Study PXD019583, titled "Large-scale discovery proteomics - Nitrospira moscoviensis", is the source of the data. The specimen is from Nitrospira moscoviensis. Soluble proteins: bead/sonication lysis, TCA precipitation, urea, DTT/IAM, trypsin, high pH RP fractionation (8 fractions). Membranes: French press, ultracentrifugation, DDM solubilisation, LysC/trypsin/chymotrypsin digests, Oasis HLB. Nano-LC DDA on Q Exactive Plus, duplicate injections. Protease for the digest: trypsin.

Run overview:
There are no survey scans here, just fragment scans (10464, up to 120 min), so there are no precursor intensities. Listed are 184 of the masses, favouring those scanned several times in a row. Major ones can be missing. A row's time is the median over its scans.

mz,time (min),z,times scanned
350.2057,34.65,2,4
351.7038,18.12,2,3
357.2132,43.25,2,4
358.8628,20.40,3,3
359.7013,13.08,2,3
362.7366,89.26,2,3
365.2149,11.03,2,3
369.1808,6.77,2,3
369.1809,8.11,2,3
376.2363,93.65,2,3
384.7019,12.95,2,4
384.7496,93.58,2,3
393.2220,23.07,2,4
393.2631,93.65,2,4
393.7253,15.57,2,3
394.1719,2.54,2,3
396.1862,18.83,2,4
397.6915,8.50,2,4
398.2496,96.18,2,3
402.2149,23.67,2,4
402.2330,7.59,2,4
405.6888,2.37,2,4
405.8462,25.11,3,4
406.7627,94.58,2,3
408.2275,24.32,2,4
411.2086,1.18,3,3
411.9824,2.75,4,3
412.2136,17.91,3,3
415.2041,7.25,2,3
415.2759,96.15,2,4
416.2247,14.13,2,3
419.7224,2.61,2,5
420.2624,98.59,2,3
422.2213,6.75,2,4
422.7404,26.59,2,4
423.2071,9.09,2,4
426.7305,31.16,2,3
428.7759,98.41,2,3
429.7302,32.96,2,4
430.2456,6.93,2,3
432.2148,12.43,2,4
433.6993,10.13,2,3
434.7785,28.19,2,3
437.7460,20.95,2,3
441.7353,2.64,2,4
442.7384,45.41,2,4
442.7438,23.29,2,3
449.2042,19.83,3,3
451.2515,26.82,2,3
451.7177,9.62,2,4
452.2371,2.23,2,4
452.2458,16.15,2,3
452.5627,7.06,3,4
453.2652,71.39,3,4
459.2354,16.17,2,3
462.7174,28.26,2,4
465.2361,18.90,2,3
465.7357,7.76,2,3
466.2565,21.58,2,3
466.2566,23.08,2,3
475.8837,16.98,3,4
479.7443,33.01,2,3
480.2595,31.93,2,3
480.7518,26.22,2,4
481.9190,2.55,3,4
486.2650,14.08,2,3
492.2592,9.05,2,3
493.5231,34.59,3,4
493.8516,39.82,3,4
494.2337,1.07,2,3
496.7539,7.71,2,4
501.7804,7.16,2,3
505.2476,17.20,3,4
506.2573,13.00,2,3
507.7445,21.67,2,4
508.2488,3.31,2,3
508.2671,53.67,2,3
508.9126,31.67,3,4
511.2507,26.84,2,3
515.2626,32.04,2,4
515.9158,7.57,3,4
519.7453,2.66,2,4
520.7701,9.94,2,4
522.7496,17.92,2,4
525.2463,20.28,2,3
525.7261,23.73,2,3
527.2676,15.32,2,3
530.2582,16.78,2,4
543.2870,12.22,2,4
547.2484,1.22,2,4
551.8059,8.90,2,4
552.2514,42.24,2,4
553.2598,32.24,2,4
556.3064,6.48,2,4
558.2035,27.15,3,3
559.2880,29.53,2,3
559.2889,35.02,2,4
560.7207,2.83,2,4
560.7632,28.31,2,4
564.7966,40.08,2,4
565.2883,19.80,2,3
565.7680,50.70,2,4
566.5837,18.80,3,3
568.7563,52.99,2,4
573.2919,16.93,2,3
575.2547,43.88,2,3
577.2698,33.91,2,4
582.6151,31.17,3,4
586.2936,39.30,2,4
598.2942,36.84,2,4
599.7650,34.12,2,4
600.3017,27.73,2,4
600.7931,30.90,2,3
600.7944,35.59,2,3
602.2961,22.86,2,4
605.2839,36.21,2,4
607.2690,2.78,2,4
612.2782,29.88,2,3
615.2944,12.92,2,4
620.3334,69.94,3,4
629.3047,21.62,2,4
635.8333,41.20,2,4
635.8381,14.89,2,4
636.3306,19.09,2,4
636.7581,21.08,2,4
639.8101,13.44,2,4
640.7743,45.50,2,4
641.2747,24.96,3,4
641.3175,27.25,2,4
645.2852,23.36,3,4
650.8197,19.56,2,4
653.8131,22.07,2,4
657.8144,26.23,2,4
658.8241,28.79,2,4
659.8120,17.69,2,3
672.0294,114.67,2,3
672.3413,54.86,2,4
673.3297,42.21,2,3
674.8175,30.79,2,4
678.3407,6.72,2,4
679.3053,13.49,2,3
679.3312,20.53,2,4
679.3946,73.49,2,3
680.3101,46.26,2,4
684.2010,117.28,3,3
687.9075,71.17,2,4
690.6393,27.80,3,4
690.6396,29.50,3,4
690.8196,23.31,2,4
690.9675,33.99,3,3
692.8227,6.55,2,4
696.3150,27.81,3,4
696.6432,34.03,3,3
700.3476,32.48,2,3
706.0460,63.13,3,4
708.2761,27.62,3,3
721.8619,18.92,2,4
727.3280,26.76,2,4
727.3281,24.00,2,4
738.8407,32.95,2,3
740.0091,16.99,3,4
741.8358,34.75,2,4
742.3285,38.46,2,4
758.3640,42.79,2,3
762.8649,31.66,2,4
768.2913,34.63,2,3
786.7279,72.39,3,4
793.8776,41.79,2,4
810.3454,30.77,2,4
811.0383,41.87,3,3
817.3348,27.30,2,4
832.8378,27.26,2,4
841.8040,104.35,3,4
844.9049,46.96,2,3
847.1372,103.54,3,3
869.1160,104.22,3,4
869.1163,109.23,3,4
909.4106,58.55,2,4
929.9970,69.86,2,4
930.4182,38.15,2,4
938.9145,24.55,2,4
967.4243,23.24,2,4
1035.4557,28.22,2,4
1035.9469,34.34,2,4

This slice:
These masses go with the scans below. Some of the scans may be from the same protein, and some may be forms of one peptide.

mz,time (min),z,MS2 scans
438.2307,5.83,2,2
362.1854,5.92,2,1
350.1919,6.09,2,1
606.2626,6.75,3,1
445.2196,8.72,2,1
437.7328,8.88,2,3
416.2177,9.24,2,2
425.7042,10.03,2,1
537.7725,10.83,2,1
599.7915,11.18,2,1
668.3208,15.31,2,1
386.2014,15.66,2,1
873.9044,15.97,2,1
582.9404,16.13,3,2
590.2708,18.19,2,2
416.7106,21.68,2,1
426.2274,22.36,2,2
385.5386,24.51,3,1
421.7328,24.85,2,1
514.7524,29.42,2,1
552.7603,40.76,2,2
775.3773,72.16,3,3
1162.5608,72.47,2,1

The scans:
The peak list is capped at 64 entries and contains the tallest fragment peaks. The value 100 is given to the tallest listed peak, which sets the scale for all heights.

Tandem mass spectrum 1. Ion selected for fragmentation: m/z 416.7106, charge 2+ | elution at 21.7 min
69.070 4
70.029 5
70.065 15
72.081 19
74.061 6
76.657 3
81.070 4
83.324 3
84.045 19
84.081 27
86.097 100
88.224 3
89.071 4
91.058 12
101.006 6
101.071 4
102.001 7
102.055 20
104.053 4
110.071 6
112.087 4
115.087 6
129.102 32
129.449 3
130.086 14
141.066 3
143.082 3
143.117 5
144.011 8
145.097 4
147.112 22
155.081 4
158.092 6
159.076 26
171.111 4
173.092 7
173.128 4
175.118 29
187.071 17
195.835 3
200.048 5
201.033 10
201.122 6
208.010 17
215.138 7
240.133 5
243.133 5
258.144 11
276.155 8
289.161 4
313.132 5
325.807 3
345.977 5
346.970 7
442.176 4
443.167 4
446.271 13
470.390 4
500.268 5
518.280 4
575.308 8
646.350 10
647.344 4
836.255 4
Shortlist: none found

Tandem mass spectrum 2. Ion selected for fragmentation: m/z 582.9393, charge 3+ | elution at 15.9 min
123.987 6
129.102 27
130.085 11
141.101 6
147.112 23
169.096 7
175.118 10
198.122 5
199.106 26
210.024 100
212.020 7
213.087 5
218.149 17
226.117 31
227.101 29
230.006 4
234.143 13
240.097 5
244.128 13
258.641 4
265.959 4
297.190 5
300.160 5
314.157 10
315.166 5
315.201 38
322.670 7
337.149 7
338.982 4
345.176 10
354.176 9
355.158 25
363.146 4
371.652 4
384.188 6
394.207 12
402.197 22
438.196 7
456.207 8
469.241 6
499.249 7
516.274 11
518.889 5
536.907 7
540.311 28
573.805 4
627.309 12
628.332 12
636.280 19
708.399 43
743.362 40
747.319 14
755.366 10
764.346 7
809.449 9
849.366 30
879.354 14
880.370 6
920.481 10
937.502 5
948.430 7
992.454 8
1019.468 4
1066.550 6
Shortlist:
1) KDSAPQQLDQGSEESK (confident, 99%)
Protein: Large ribosomal subunit protein uL5 (rplE, A0A0K2G9J7)
Fragment matches: {"y1-H2O+": 129.102, "y1-NH3+": 130.085, "y1+": 147.112, "b2-H2O+": 226.117, "b2-NH3+": 227.101, "y2+": 234.143, "b2+": 244.128, "b6++": 314.157, "y3-H2O+": 345.176, "internal PQQ": 354.176, "b4-H2O+": 384.188, "b4+": 402.197, "b5+": 499.249, "b6+": 627.309, "y6+": 636.280, "y7-NH3+": 747.319, "b7+": 755.366, "y7+": 764.346, "y9+": 992.454}

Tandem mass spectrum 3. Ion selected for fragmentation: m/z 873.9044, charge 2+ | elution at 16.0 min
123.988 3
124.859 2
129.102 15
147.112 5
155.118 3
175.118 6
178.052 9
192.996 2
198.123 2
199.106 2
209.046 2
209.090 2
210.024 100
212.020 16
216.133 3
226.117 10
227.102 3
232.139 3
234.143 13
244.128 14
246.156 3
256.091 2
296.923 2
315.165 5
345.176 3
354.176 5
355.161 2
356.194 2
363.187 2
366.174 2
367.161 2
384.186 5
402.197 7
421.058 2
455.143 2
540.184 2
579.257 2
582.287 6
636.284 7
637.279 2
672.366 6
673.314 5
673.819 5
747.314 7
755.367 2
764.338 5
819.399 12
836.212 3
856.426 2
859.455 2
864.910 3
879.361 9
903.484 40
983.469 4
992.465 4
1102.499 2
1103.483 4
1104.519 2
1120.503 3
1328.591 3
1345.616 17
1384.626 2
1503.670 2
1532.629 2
The same neutral mass as scan 2, at another charge and at about the same time. Shared peaks include scan 2's b2+, b4+, b7+, y1+, y2+, y6+, y7+ and y9+.
Shortlist:
1) KDSAPQQLDQGSEESK (confident, 99%)
Protein: Large ribosomal subunit protein uL5 (rplE, A0A0K2G9J7)
Fragment matches: {"y1-H2O+": 129.102, "y1+": 147.112, "a2+": 216.133, "b2-H2O+": 226.117, "b2-NH3+": 227.102, "y2+": 234.143, "b2+": 244.128, "y3-H2O+": 345.176, "internal PQQ": 354.176, "y3+": 363.187, "b4-H2O+": 384.186, "b4+": 402.197, "y5+": 579.257, "internal PQQLD": 582.287, "y6+": 636.284, "y12++": 673.314, "y12++ M+1": 673.819, "y7-NH3+": 747.314, "b7+": 755.367, "y7+": 764.338, "parent-H2O++": 864.910, "y8+": 879.361, "b9+": 983.469, "y9+": 992.465, "y10-H2O+": 1102.499, "y10-NH3+": 1103.483, "y10+": 1120.503, "y12-NH3+": 1328.591, "y12+": 1345.616, "b13+": 1384.626, "y14+": 1503.670}

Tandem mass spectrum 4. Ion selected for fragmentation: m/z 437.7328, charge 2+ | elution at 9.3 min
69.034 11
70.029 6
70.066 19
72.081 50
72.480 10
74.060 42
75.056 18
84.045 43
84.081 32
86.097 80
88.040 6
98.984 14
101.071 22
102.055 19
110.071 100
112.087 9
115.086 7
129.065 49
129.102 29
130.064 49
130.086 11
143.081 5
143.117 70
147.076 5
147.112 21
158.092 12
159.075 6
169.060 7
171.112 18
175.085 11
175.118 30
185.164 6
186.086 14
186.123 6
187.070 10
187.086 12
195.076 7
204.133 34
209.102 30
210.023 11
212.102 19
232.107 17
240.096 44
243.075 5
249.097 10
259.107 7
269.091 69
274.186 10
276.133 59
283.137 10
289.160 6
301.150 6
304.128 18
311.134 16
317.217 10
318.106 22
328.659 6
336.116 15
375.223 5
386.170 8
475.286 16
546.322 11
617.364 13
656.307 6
Shortlist:
1) EQAASALGK (confident, 99%)
Protein: HEAT repeat domain-containing protein (NITMOv2_4496, A0A0K2GIV2)
Fragment matches: {"imm. E-H2O": 84.045, "imm. K-NH3": 84.081, "imm. L/I": 86.097, "imm. Q": 101.071, "a1+": 102.055, "y1-H2O+": 129.102, "y1-NH3+": 130.086, "y1+": 147.112, "y2-H2O+": 186.123, "y2+": 204.133, "b2-H2O+": 240.096, "a3+": 301.150, "b3-H2O+": 311.134, "y3+": 317.217, "y5+": 475.286, "y6+": 546.322, "y7+": 617.364}

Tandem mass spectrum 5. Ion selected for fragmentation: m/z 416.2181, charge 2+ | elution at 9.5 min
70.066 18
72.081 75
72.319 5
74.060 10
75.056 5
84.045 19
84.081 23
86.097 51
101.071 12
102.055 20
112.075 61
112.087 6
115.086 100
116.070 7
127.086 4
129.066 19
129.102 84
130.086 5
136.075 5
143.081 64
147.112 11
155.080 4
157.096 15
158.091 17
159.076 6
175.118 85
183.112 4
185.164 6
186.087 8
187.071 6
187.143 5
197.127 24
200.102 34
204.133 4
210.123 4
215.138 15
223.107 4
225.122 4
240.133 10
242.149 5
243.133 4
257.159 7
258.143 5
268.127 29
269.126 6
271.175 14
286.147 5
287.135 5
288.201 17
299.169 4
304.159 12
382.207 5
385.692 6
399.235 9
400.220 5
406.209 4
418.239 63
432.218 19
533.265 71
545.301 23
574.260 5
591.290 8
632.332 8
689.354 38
Shortlist:
1) AAGVDGSVR (confident, 99%)
Protein: Small ribosomal subunit protein uS13 (rpsM, A0A0K2G9N0)
Fragment matches: {"imm. V": 72.081, "internal AG-CO": 101.071, "imm. R-NH3": 112.087, "a2+": 115.086, "internal AG": 129.066, "internal GV-CO": 129.102, "b2+": 143.081, "internal GV": 157.096, "y1-NH3+": 158.091, "y1+": 175.118, "b3+": 200.102, "y2-NH3+": 257.159, "a4+": 271.175, "b4+": 299.169, "y4+": 418.239, "y5+": 533.265, "y6+": 632.332, "y7+": 689.354}

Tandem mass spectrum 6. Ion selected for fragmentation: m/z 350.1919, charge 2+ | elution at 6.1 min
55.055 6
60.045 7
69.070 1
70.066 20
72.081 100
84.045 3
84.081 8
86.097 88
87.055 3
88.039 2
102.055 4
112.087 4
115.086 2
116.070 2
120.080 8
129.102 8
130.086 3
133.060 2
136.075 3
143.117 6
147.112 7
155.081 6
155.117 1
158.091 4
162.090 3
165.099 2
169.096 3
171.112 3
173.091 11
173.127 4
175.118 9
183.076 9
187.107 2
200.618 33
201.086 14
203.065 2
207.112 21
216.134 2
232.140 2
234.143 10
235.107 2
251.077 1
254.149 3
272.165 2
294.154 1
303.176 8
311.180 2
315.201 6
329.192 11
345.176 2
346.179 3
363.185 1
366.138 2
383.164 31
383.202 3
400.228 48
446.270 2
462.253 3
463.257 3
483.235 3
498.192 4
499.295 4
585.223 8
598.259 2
Shortlist:
1) EAVPGRA (likely, 80%)
Protein: Enolase (eno, A0A0K2GFS9), if the peptide is right
Fragment matches: {"imm. P": 70.066, "imm. V": 72.081, "imm. E-H2O": 84.045, "a1+": 102.055, "imm. R-NH3": 112.087, "internal AV-CO": 143.117, "internal PG": 155.081, "internal AV": 171.112, "a2+": 173.091, "b2-H2O+": 183.076, "y4++": 200.618, "b2+": 201.086, "internal VPG": 254.149, "y3+": 303.176, "internal PGR": 311.180, "y4-NH3+": 383.202, "y4+": 400.228, "y5+": 499.295}

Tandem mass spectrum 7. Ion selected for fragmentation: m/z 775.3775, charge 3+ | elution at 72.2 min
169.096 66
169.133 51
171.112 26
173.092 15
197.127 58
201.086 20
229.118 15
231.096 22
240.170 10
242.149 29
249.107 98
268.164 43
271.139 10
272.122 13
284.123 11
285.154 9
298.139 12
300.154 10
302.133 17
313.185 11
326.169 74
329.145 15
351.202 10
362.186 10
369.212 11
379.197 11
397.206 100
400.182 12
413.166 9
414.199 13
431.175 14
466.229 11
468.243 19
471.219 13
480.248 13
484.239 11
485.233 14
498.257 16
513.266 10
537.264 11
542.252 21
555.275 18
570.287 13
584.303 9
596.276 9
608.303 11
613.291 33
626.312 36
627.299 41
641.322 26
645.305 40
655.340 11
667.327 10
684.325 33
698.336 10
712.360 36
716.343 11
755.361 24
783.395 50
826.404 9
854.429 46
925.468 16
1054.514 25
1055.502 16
Shortlist:
1) AVAAQEAAAAAEPAVESAAPVEATE (confident, 99%)
Protein: Uncharacterized protein (NITMOv2_4300, A0A0K2GJ63)
Fragment matches: {"b2+": 171.112, "y2-H2O+": 231.096, "b3+": 242.149, "y2+": 249.107, "internal PAV": 268.164, "internal AAQ": 271.139, "internal EAA": 272.122, "internal AAAA": 285.154, "internal AEP": 298.139, "internal AVE": 300.154, "y3-H2O+": 302.133, "b4+": 313.185, "internal PVE": 326.169, "internal AQE": 329.145, "internal EPAV": 397.206, "internal AAQE": 400.182, "y4-H2O+": 431.175, "internal PAVES": 484.239, "internal PVEAT": 498.257, "internal PAVESA": 555.275, "b6+": 570.287, "y6-H2O+": 627.299, "b7+": 641.322, "y6+": 645.305, "y7-H2O+": 698.336, "b8+": 712.360, "y7+": 716.343, "b9+": 783.395, "b10+": 854.429, "b11+": 925.468, "b12+": 1054.514}

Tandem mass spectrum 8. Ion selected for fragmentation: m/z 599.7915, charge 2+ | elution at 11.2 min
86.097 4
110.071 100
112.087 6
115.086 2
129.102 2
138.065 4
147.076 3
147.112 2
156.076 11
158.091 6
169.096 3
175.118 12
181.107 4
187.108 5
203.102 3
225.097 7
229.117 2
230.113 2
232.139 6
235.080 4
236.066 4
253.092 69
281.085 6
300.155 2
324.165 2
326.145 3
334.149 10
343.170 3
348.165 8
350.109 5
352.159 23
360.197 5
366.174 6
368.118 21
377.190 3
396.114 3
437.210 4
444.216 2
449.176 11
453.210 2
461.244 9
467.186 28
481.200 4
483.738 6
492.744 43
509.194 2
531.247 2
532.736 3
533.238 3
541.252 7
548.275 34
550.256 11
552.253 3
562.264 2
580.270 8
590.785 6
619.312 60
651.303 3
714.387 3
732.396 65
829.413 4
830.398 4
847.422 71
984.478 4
Shortlist:
1) VDHDLASTQGR (confident, 99%)
Protein: histidine kinase (NITMOv2_0569, A0A0K2G7U8)
Fragment matches: {"imm. L/I": 86.097, "imm. H": 110.071, "imm. R-NH3": 112.087, "y1-NH3+": 158.091, "y1+": 175.118, "a2+": 187.108, "internal DH-CO": 225.097, "internal DL": 229.117, "internal TQ": 230.113, "y2+": 232.139, "internal DH": 253.092, "internal DLA": 300.155, "a3+": 324.165, "b3-H2O+": 334.149, "y3-NH3+": 343.170, "b3+": 352.159, "y3+": 360.197, "internal HDL": 366.174, "internal DHD": 368.118, "internal HDLA": 437.210, "y4-NH3+": 444.216, "b4-H2O+": 449.176, "y4+": 461.244, "b4+": 467.186, "internal DHDL": 481.200, "y9-H2O++": 483.738, "y9++": 492.744, "y5-NH3+": 531.247, "y10-H2O++": 541.252, "y5+": 548.275, "y10++": 550.256, "b5-H2O+": 562.264, "b5+": 580.270, "parent-H2O++": 590.785, "y6+": 619.312, "b6+": 651.303, "y7-H2O+": 714.387, "y7+": 732.396, "y8-H2O+": 829.413, "y8-NH3+": 830.398, "y8+": 847.422, "y9+": 984.478}

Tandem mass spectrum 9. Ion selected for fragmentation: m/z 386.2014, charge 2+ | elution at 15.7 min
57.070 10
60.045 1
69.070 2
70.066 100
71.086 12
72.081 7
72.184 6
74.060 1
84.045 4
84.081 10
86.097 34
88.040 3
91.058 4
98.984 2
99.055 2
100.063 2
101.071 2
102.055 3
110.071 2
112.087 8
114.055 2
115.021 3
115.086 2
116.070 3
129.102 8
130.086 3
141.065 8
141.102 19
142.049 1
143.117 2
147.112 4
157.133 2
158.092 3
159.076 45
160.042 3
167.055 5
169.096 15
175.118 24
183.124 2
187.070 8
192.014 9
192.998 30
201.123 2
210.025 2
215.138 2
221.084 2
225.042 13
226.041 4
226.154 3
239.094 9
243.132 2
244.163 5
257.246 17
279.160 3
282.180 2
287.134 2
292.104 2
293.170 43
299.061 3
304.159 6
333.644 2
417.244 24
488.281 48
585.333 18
Shortlist:
1) DAPALER (probable, 85%)
Protein: Phosphoribosylglycinamide formyltransferase (purN, A0A0K2G999)
Fragment matches: {"imm. P": 70.066, "imm. E-H2O": 84.045, "imm. L/I": 86.097, "a1+": 88.040, "imm. E": 102.055, "imm. R-NH3": 112.087, "internal AP-CO": 141.102, "y1-NH3+": 158.092, "a2+": 159.076, "internal AP": 169.096, "y1+": 175.118, "b2+": 187.070, "internal LE-CO": 215.138, "internal LE": 243.132, "internal PAL": 282.180, "y2-NH3+": 287.134, "y5++": 293.170, "y2+": 304.159, "y3+": 417.244, "y4+": 488.281, "y5+": 585.333}

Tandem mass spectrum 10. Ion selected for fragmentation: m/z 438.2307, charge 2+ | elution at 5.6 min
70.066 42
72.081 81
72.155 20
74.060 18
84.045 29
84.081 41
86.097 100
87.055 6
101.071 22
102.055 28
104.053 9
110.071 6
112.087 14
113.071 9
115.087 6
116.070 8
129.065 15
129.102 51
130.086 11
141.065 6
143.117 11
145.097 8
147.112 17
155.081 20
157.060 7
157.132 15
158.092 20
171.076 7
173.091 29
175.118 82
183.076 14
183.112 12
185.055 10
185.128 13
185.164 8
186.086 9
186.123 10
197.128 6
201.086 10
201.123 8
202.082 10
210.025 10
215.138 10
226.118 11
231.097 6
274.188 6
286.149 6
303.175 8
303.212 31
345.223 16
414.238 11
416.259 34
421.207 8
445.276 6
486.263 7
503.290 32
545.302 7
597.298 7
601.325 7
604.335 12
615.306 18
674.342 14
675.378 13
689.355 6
Shortlist:
1) EAATSAAVR (confident, 99%)
Protein: HEAT repeat domain-containing protein (NITMOv2_4496, A0A0K2GIV2)
Fragment matches: {"imm. V": 72.081, "imm. T": 74.060, "imm. E-H2O": 84.045, "a1+": 102.055, "imm. R-NH3": 112.087, "y1-NH3+": 158.092, "a2+": 173.091, "y1+": 175.118, "b2-H2O+": 183.076, "b2+": 201.086, "y2+": 274.188, "y3+": 345.223, "y4+": 416.259, "y5-NH3+": 486.263, "y5+": 503.290, "y6+": 604.335, "y7+": 675.378}

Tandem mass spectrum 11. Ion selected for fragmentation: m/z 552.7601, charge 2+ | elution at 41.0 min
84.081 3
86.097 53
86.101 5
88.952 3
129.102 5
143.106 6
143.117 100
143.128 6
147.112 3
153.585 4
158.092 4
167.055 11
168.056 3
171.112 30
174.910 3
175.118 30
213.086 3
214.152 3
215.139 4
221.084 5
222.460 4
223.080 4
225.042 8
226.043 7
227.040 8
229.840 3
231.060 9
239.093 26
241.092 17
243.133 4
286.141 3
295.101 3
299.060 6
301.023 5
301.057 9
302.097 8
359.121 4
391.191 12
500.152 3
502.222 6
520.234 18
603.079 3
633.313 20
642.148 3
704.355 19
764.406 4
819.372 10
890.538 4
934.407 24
Shortlist:
1) GLDDALETDR (confident, 99%)
Protein: 1-deoxy-D-xylulose 5-phosphate reductoisomerase (dxr, A0A0K2GA35)
Fragment matches: {"imm. L/I": 86.097, "a2+": 143.117, "y1-NH3+": 158.092, "b2+": 171.112, "y1+": 175.118, "internal LE-CO": 215.139, "internal DD": 231.060, "internal LE": 243.133, "b3+": 286.141, "internal DDA": 302.097, "y3+": 391.191, "y4-H2O+": 502.222, "y4+": 520.234, "y5+": 633.313, "y6+": 704.355, "y7+": 819.372, "y8+": 934.407}

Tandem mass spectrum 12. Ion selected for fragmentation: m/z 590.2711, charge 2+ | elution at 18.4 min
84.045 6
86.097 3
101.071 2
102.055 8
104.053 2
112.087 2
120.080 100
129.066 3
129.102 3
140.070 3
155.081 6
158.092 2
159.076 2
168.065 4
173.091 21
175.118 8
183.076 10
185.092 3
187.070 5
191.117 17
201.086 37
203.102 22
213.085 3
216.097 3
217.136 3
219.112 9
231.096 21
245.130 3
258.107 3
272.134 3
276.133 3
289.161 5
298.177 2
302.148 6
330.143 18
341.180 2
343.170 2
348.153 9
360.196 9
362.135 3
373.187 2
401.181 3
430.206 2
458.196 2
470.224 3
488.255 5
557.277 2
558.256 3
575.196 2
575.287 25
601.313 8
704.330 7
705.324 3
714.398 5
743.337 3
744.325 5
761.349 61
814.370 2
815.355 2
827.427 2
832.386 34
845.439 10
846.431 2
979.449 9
Shortlist:
1) EAFAGESQANR (confident, 99%)
Protein: Rubrerythrin (rbr, A0A0K2GF07)
Fragment matches: {"imm. E-H2O": 84.045, "imm. Q": 101.071, "a1+": 102.055, "imm. R-NH3": 112.087, "imm. F": 120.080, "internal AG": 129.066, "y1-NH3+": 158.092, "internal GE-CO": 159.076, "a2+": 173.091, "y1+": 175.118, "b2-H2O+": 183.076, "internal GE": 187.070, "internal AF-CO": 191.117, "b2+": 201.086, "internal SQ": 216.097, "internal AF": 219.112, "internal AGE": 258.107, "y2-NH3+": 272.134, "internal FAG": 276.133, "y2+": 289.161, "b3-H2O+": 330.143, "y3-NH3+": 343.170, "b3+": 348.153, "y3+": 360.196, "b4-H2O+": 401.181, "b5-H2O+": 458.196, "y4+": 488.255, "y5-H2O+": 557.277, "y5-NH3+": 558.256, "y5+": 575.287, "y6+": 704.330, "y7-H2O+": 743.337, "y7-NH3+": 744.325, "y7+": 761.349, "y8-H2O+": 814.370, "y8-NH3+": 815.355, "y8+": 832.386, "y9+": 979.449}

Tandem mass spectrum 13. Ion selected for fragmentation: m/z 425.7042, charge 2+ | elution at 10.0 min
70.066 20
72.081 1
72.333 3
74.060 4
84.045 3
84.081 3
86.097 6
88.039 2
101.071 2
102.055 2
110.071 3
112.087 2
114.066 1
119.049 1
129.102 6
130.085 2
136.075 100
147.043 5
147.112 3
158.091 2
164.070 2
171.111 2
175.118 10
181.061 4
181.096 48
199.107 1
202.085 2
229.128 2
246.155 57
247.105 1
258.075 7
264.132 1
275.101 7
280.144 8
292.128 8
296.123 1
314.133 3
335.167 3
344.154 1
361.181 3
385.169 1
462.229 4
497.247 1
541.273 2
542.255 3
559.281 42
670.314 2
Shortlist:
1) YQPTDAR (confident, 99%)
Protein: histidine kinase (NITMOv2_0569, A0A0K2G7U8)
Fragment matches: {"imm. P": 70.066, "imm. T": 74.060, "imm. Q-NH3": 84.045, "imm. D": 88.039, "imm. Q": 101.071, "imm. R-NH3": 112.087, "imm. Y": 136.075, "y1-NH3+": 158.091, "internal PT-CO": 171.111, "y1+": 175.118, "internal PT-H2O": 181.096, "internal PT": 199.107, "y2-NH3+": 229.128, "y2+": 246.155, "a2+": 264.132, "b2-NH3+": 275.101, "y5++": 280.144, "b2+": 292.128, "internal PTD-H2O": 296.123, "internal PTD": 314.133, "y6-H2O++": 335.167, "y3-NH3+": 344.154, "y3+": 361.181, "internal PTDA": 385.169, "y4+": 462.229, "y5-H2O+": 541.273, "y5-NH3+": 542.255, "y5+": 559.281, "y6-NH3+": 670.314}

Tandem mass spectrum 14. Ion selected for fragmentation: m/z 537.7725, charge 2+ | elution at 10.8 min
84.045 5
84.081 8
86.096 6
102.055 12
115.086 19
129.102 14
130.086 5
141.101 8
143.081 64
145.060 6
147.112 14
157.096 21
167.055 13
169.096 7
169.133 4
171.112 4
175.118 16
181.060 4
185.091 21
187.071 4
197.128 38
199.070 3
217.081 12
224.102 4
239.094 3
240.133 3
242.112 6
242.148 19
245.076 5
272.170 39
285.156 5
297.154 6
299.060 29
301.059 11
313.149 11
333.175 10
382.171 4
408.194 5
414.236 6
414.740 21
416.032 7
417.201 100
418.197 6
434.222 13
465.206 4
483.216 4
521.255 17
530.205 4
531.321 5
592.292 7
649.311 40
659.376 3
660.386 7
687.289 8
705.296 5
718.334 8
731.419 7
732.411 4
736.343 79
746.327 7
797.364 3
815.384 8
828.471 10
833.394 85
Shortlist:
1) AAVPSGASTGEK (confident, 99%)
Protein: Enolase (eno, A0A0K2GFS9)
Fragment matches: {"imm. E-H2O": 84.045, "imm. K-NH3": 84.081, "imm. E": 102.055, "a2+": 115.086, "y1-H2O+": 129.102, "y1-NH3+": 130.086, "b2+": 143.081, "internal SG": 145.060, "y1+": 147.112, "internal PS-CO": 157.096, "internal VP-CO": 169.133, "internal AV": 171.112, "internal PS": 185.091, "internal GE": 187.071, "internal VP": 197.128, "internal PSG-H2O": 224.102, "internal PSG": 242.112, "b3+": 242.148, "internal PSGA": 313.149, "y3+": 333.175, "y9-H2O++": 408.194, "y9++": 417.201, "y4+": 434.222, "y5+": 521.255, "y6+": 592.292, "y7+": 649.311, "y8-H2O+": 718.334, "y8+": 736.343, "y9-H2O+": 815.384, "y9+": 833.394}

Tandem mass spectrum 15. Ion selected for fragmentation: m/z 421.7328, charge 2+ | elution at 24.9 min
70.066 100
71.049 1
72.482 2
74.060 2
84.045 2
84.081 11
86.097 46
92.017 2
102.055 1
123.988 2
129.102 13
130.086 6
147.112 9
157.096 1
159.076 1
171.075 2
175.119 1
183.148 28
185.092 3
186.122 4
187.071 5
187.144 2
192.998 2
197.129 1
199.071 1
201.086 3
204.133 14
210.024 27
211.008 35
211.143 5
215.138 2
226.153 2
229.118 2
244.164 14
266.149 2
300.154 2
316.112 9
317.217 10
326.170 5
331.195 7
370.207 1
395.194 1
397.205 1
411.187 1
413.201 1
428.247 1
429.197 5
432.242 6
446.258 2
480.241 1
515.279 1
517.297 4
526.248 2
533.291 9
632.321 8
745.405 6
Shortlist:
1) PLDAELGK (confident, 99%)
Protein: Uncharacterized protein (NITMOv2_1415, A0A0K2GB78)
Fragment matches: {"imm. P": 70.066, "imm. E-H2O": 84.045, "imm. K-NH3": 84.081, "imm. L/I": 86.097, "imm. E": 102.055, "y1-H2O+": 129.102, "y1-NH3+": 130.086, "y1+": 147.112, "internal DA-CO": 159.076, "a2+": 183.148, "y2-H2O+": 186.122, "internal DA": 187.071, "internal AE": 201.086, "y2+": 204.133, "b2+": 211.143, "internal LD": 229.118, "internal LDA": 300.154, "internal DAE": 316.112, "y3+": 317.217, "b3+": 326.170, "b4+": 397.205, "y4-H2O+": 428.247, "internal LDAE": 429.197, "y4+": 446.258, "y5+": 517.297, "b5+": 526.248, "y6+": 632.321, "y7+": 745.405}

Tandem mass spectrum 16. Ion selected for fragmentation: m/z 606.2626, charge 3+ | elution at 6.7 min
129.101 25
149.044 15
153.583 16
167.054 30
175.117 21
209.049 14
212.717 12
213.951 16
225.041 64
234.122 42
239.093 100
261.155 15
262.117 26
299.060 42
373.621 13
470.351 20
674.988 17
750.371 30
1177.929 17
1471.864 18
Shortlist: no peptide assigned

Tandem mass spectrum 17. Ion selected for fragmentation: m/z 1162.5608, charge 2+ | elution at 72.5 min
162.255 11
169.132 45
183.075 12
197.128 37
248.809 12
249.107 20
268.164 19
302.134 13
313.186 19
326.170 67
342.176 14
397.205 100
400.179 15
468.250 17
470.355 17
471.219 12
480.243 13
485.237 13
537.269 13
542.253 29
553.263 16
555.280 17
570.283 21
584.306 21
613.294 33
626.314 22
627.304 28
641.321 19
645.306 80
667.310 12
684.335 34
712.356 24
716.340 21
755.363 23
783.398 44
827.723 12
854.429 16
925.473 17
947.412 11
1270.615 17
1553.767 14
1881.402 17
Same neutral mass as scan 7, in a different charge state and at about the same time. The peaks in common include that scan's b7+, b8+, b9+, b10+, b11+, y2+, y6+ and y7+.
Shortlist:
1) AVAAQEAAAAAEPAVESAAPVEATE (probable, 90%)
Protein: Uncharacterized protein (NITMOv2_4300, A0A0K2GJ63)
Fragment matches: {"y2+": 249.107, "internal PAV": 268.164, "y3-H2O+": 302.134, "b4+": 313.186, "internal PVE": 326.170, "internal EPAV": 397.205, "internal AAQE": 400.179, "b6-NH3+": 553.263, "b6+": 570.283, "y6-H2O+": 627.304, "b7+": 641.321, "y6+": 645.306, "b8+": 712.356, "y7+": 716.340, "b9+": 783.398, "b10+": 854.429, "b11+": 925.473, "y13+": 1270.615}

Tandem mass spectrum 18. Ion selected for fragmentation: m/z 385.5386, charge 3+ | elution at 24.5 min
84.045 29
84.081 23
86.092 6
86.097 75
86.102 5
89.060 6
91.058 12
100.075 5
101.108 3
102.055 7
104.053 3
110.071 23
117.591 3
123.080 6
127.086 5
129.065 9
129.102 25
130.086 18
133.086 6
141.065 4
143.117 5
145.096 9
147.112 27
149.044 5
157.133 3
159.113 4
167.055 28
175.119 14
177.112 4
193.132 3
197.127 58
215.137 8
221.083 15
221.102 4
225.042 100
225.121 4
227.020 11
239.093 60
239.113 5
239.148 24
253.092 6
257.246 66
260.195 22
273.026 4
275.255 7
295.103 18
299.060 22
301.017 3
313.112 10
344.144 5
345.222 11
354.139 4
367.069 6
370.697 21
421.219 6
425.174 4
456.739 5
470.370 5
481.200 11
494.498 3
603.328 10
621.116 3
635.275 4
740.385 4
Shortlist:
1) ELATHDVELK (confident, 99%)
Protein: Inner membrane lipoprotein YiaD (yiaD, A0A0K2GAD1)
Fragment matches: {"imm. E-H2O": 84.045, "imm. K-NH3": 84.081, "imm. L/I": 86.097, "imm. K": 101.108, "a1+": 102.055, "imm. H": 110.071, "y1-H2O+": 129.102, "y1-NH3+": 130.086, "y1+": 147.112, "a2+": 215.137, "b2-H2O+": 225.121, "y2+": 260.195, "internal DVE": 344.144, "internal THD": 354.139, "y6++": 370.697, "y7++": 421.219, "internal ATHD": 425.174, "y8++": 456.739, "internal HDVE": 481.200, "y5+": 603.328, "y6+": 740.385}

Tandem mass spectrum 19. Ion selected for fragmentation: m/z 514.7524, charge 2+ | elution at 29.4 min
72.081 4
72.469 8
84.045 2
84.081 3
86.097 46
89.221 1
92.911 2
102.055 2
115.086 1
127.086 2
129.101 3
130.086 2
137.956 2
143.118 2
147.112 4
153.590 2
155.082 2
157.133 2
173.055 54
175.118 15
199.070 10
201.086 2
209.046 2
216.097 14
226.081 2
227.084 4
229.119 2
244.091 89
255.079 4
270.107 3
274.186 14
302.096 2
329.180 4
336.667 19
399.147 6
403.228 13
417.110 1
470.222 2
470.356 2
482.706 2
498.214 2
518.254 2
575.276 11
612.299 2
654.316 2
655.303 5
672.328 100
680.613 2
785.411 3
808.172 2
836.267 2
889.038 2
Shortlist:
1) DGAIPGDEVR (confident, 99%)
Protein: DUF5666 domain-containing protein (NITMOv2_2997, A0A0K2GFP2)
Fragment matches: {"imm. V": 72.081, "imm. E-H2O": 84.045, "imm. L/I": 86.097, "imm. E": 102.055, "internal PG-CO": 127.086, "internal PG": 155.082, "b2+": 173.055, "y1+": 175.118, "a3+": 216.097, "b3-H2O+": 226.081, "internal EV": 229.119, "b3+": 244.091, "internal PGD": 270.107, "y2+": 274.186, "internal GDE": 302.096, "y6++": 336.667, "internal PGDE": 399.147, "y3+": 403.228, "internal PGDEV": 498.214, "y4+": 518.254, "y5+": 575.276, "y6-H2O+": 654.316, "y6-NH3+": 655.303, "y6+": 672.328, "y7+": 785.411}

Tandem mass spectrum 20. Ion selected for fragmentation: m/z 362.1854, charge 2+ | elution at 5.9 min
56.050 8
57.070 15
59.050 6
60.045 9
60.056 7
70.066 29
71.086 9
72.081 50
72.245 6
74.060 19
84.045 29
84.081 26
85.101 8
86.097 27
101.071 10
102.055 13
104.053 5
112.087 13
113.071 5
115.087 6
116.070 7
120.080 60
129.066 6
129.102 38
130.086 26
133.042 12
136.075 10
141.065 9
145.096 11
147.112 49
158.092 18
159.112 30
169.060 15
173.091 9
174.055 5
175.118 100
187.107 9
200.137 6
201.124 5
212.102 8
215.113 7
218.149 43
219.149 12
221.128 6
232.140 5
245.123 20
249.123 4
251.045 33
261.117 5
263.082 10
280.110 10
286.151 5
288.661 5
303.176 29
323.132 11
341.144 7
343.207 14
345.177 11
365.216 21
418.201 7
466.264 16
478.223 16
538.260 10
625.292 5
Shortlist:
1) EGATFAK (probable, 95%)
Protein: histidine kinase (NITMOv2_0569, A0A0K2G7U8)
Fragment matches: {"imm. T": 74.060, "imm. E-H2O": 84.045, "imm. K-NH3": 84.081, "a1+": 102.055, "imm. F": 120.080, "y1-H2O+": 129.102, "y1-NH3+": 130.086, "y1+": 147.112, "b2-H2O+": 169.060, "y2-NH3+": 201.124, "y2+": 218.149, "y6-H2O++": 288.661, "b4-H2O+": 341.144, "y3+": 365.216, "y4+": 466.264}

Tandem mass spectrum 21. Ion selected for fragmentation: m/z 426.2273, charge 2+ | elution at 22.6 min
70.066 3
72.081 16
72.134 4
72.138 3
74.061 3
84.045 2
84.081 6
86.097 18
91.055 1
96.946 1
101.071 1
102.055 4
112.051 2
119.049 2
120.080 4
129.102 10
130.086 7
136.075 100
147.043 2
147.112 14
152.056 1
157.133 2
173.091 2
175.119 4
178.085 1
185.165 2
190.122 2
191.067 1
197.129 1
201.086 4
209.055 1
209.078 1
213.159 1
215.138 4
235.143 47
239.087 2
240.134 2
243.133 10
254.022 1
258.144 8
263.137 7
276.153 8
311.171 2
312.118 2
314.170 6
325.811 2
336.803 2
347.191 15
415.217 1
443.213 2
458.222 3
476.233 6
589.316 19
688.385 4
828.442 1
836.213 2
Shortlist:
1) YVLEAEK (confident, 99%)
Protein: Enolase (eno, A0A0K2GFS9)
Fragment matches: {"imm. V": 72.081, "imm. E-H2O": 84.045, "imm. K-NH3": 84.081, "imm. L/I": 86.097, "imm. E": 102.055, "y1-H2O+": 129.102, "y1-NH3+": 130.086, "imm. Y": 136.075, "y1+": 147.112, "internal EA-CO": 173.091, "internal VL-CO": 185.165, "internal EA": 201.086, "internal VL": 213.159, "internal LE-CO": 215.138, "a2+": 235.143, "internal LE": 243.133, "y2-H2O+": 258.144, "b2+": 263.137, "y2+": 276.153, "internal LEA": 314.170, "y3+": 347.191, "internal LEAE": 443.213, "y4-H2O+": 458.222, "y4+": 476.233, "y5+": 589.316, "y6+": 688.385}

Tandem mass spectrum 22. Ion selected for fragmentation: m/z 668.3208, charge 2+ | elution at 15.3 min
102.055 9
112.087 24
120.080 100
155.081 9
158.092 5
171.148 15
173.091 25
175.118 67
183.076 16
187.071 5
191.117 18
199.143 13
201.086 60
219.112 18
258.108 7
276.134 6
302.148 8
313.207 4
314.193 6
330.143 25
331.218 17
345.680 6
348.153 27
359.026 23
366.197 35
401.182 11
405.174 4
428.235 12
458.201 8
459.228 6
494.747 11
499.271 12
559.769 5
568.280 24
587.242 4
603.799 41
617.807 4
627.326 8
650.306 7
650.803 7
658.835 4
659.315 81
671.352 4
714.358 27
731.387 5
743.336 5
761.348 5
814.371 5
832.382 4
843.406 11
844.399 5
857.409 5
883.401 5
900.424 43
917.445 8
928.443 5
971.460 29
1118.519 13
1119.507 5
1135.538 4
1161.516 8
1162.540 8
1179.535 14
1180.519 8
Relative to scan 12, this peptide measures about 156.10 Da heavier. The peaks in common include scan 12's b2+, b3+ and y1+. Moved by the same mass: scan 12's y5+ to 731.387 (y6+ here), y7+ to 917.445 (y8+ here).
Shortlist:
1) EAFAGESQANRR (confident, 99%)
Protein: Rubrerythrin (rbr, A0A0K2GF07)
Fragment matches: {"a1+": 102.055, "imm. R-NH3": 112.087, "imm. F": 120.080, "y1-NH3+": 158.092, "a2+": 173.091, "y1+": 175.118, "b2-H2O+": 183.076, "internal GE": 187.071, "internal AF-CO": 191.117, "b2+": 201.086, "internal AF": 219.112, "internal AGE": 258.108, "internal FAG": 276.134, "y2-H2O+": 313.207, "y2-NH3+": 314.193, "b3-H2O+": 330.143, "y2+": 331.218, "b3+": 348.153, "y6++": 366.197, "b4-H2O+": 401.182, "internal FAGE": 405.174, "y3-NH3+": 428.235, "b5-H2O+": 458.201, "y8++": 459.228, "y9++": 494.747, "y4-NH3+": 499.271, "y10-NH3++": 559.769, "y10++": 568.280, "b6-H2O+": 587.242, "y11++": 603.799, "y5-NH3+": 627.326, "parent-H2O++": 659.315, "y6-NH3+": 714.358, "y6+": 731.387, "y7-NH3+": 843.406, "y8-NH3+": 900.424, "y8+": 917.445, "y9-NH3+": 971.460, "y10-NH3+": 1118.519, "b11+": 1161.516}

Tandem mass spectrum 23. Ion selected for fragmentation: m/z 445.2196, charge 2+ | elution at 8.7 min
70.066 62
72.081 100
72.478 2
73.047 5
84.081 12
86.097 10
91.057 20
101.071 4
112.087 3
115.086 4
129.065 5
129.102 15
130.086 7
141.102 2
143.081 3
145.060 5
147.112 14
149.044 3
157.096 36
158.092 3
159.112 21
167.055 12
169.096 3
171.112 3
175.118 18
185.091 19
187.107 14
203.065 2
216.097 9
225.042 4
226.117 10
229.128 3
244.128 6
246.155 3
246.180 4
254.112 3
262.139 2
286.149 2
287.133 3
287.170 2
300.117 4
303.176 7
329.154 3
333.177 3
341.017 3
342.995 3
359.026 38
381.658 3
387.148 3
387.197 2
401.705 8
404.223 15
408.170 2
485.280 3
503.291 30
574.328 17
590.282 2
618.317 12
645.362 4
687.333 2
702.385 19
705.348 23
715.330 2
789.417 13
Shortlist:
1) SPSDVTGAR (confident, 99%)
Protein: Putative Proteasome, alpha subunit (NITMOv2_0804, A0A0K2G8P9)
Fragment matches: {"imm. P": 70.066, "imm. V": 72.081, "internal GA-CO": 101.071, "imm. R-NH3": 112.087, "internal GA": 129.065, "a2+": 157.096, "y1-NH3+": 158.092, "y1+": 175.118, "b2+": 185.091, "internal SD": 203.065, "y2-NH3+": 229.128, "a3+": 244.128, "y2+": 246.155, "b3-H2O+": 254.112, "y3-NH3+": 286.149, "internal PSD": 300.117, "y3+": 303.176, "b4+": 387.148, "y4-NH3+": 387.197, "y8++": 401.705, "y4+": 404.223, "y5-H2O+": 485.280, "y5+": 503.291, "y6+": 618.317, "y7-H2O+": 687.333, "y7+": 705.348}
Likely co-fragmented peptide: VSGAAGTVAR (2+, m/z 444.75): b2+ 187.107, y6+ 574.328, y7+ 645.362, y8+ 702.385, y9+ 789.417

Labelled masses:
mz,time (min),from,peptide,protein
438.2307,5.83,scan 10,EAATSAAVR,HEAT repeat domain-containing protein (A0A0K2GIV2)
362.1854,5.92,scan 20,EGATFAK,histidine kinase (A0A0K2G7U8)
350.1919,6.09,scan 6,EAVPGRA (uncertain),"eno, if the peptide is right"
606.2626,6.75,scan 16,unknown,-
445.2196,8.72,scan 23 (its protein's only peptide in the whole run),SPSDVTGAR,"Putative Proteasome, alpha subunit (A0A0K2G8P9) (rests on one peptide)"
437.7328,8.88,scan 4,EQAASALGK,HEAT repeat domain-containing protein (A0A0K2GIV2)
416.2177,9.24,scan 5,AAGVDGSVR,rpsM
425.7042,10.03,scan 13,YQPTDAR,histidine kinase (A0A0K2G7U8)
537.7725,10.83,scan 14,AAVPSGASTGEK,eno
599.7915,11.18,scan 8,VDHDLASTQGR,histidine kinase (A0A0K2G7U8)
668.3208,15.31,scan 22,EAFAGESQANRR,rbr
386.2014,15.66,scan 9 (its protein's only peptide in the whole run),DAPALER,purN (rests on one peptide)
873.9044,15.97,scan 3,KDSAPQQLDQGSEESK,rplE
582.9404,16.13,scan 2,KDSAPQQLDQGSEESK,rplE
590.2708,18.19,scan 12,EAFAGESQANR,rbr
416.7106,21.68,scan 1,unknown,-
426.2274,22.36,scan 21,YVLEAEK,eno
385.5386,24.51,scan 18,ELATHDVELK,yiaD
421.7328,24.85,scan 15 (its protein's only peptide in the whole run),PLDAELGK,Uncharacterized protein (A0A0K2GB78) (rests on one peptide)
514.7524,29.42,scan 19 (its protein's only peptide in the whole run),DGAIPGDEVR,DUF5666 domain-containing protein (A0A0K2GFP2) (rests on one peptide)
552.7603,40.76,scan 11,GLDDALETDR,dxr
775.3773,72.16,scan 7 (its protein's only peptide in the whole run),AVAAQEAAAAAEPAVESAAPVEATE,Uncharacterized protein (A0A0K2GJ63) (rests on one peptide)
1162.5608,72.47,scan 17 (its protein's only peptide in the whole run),AVAAQEAAAAAEPAVESAAPVEATE,Uncharacterized protein (A0A0K2GJ63) (rests on one peptide)

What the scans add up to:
- Scans 4 and 10: 2 peptides of HEAT repeat domain-containing protein (NITMOv2_4496, A0A0K2GIV2). These scans cover residues 56-64 and 86-94 of its 254 residues.
- Scans 8, 13 and 20: 3 peptides of histidine kinase (NITMOv2_0569, A0A0K2G7U8). These scans cover residues 139-145, 281-291 and 331-337 of its 627 residues.
- Scans 12 and 22: 2 peptides of Rubrerythrin (rbr, A0A0K2GF07). These scans cover residues 16-27 of its 141 residues.
- Scans 14 and 21: 2 peptides of Enolase (eno, A0A0K2GFS9). These scans cover residues 35-46 and 254-260 of its 428 residues. Scan 6 may belong here too.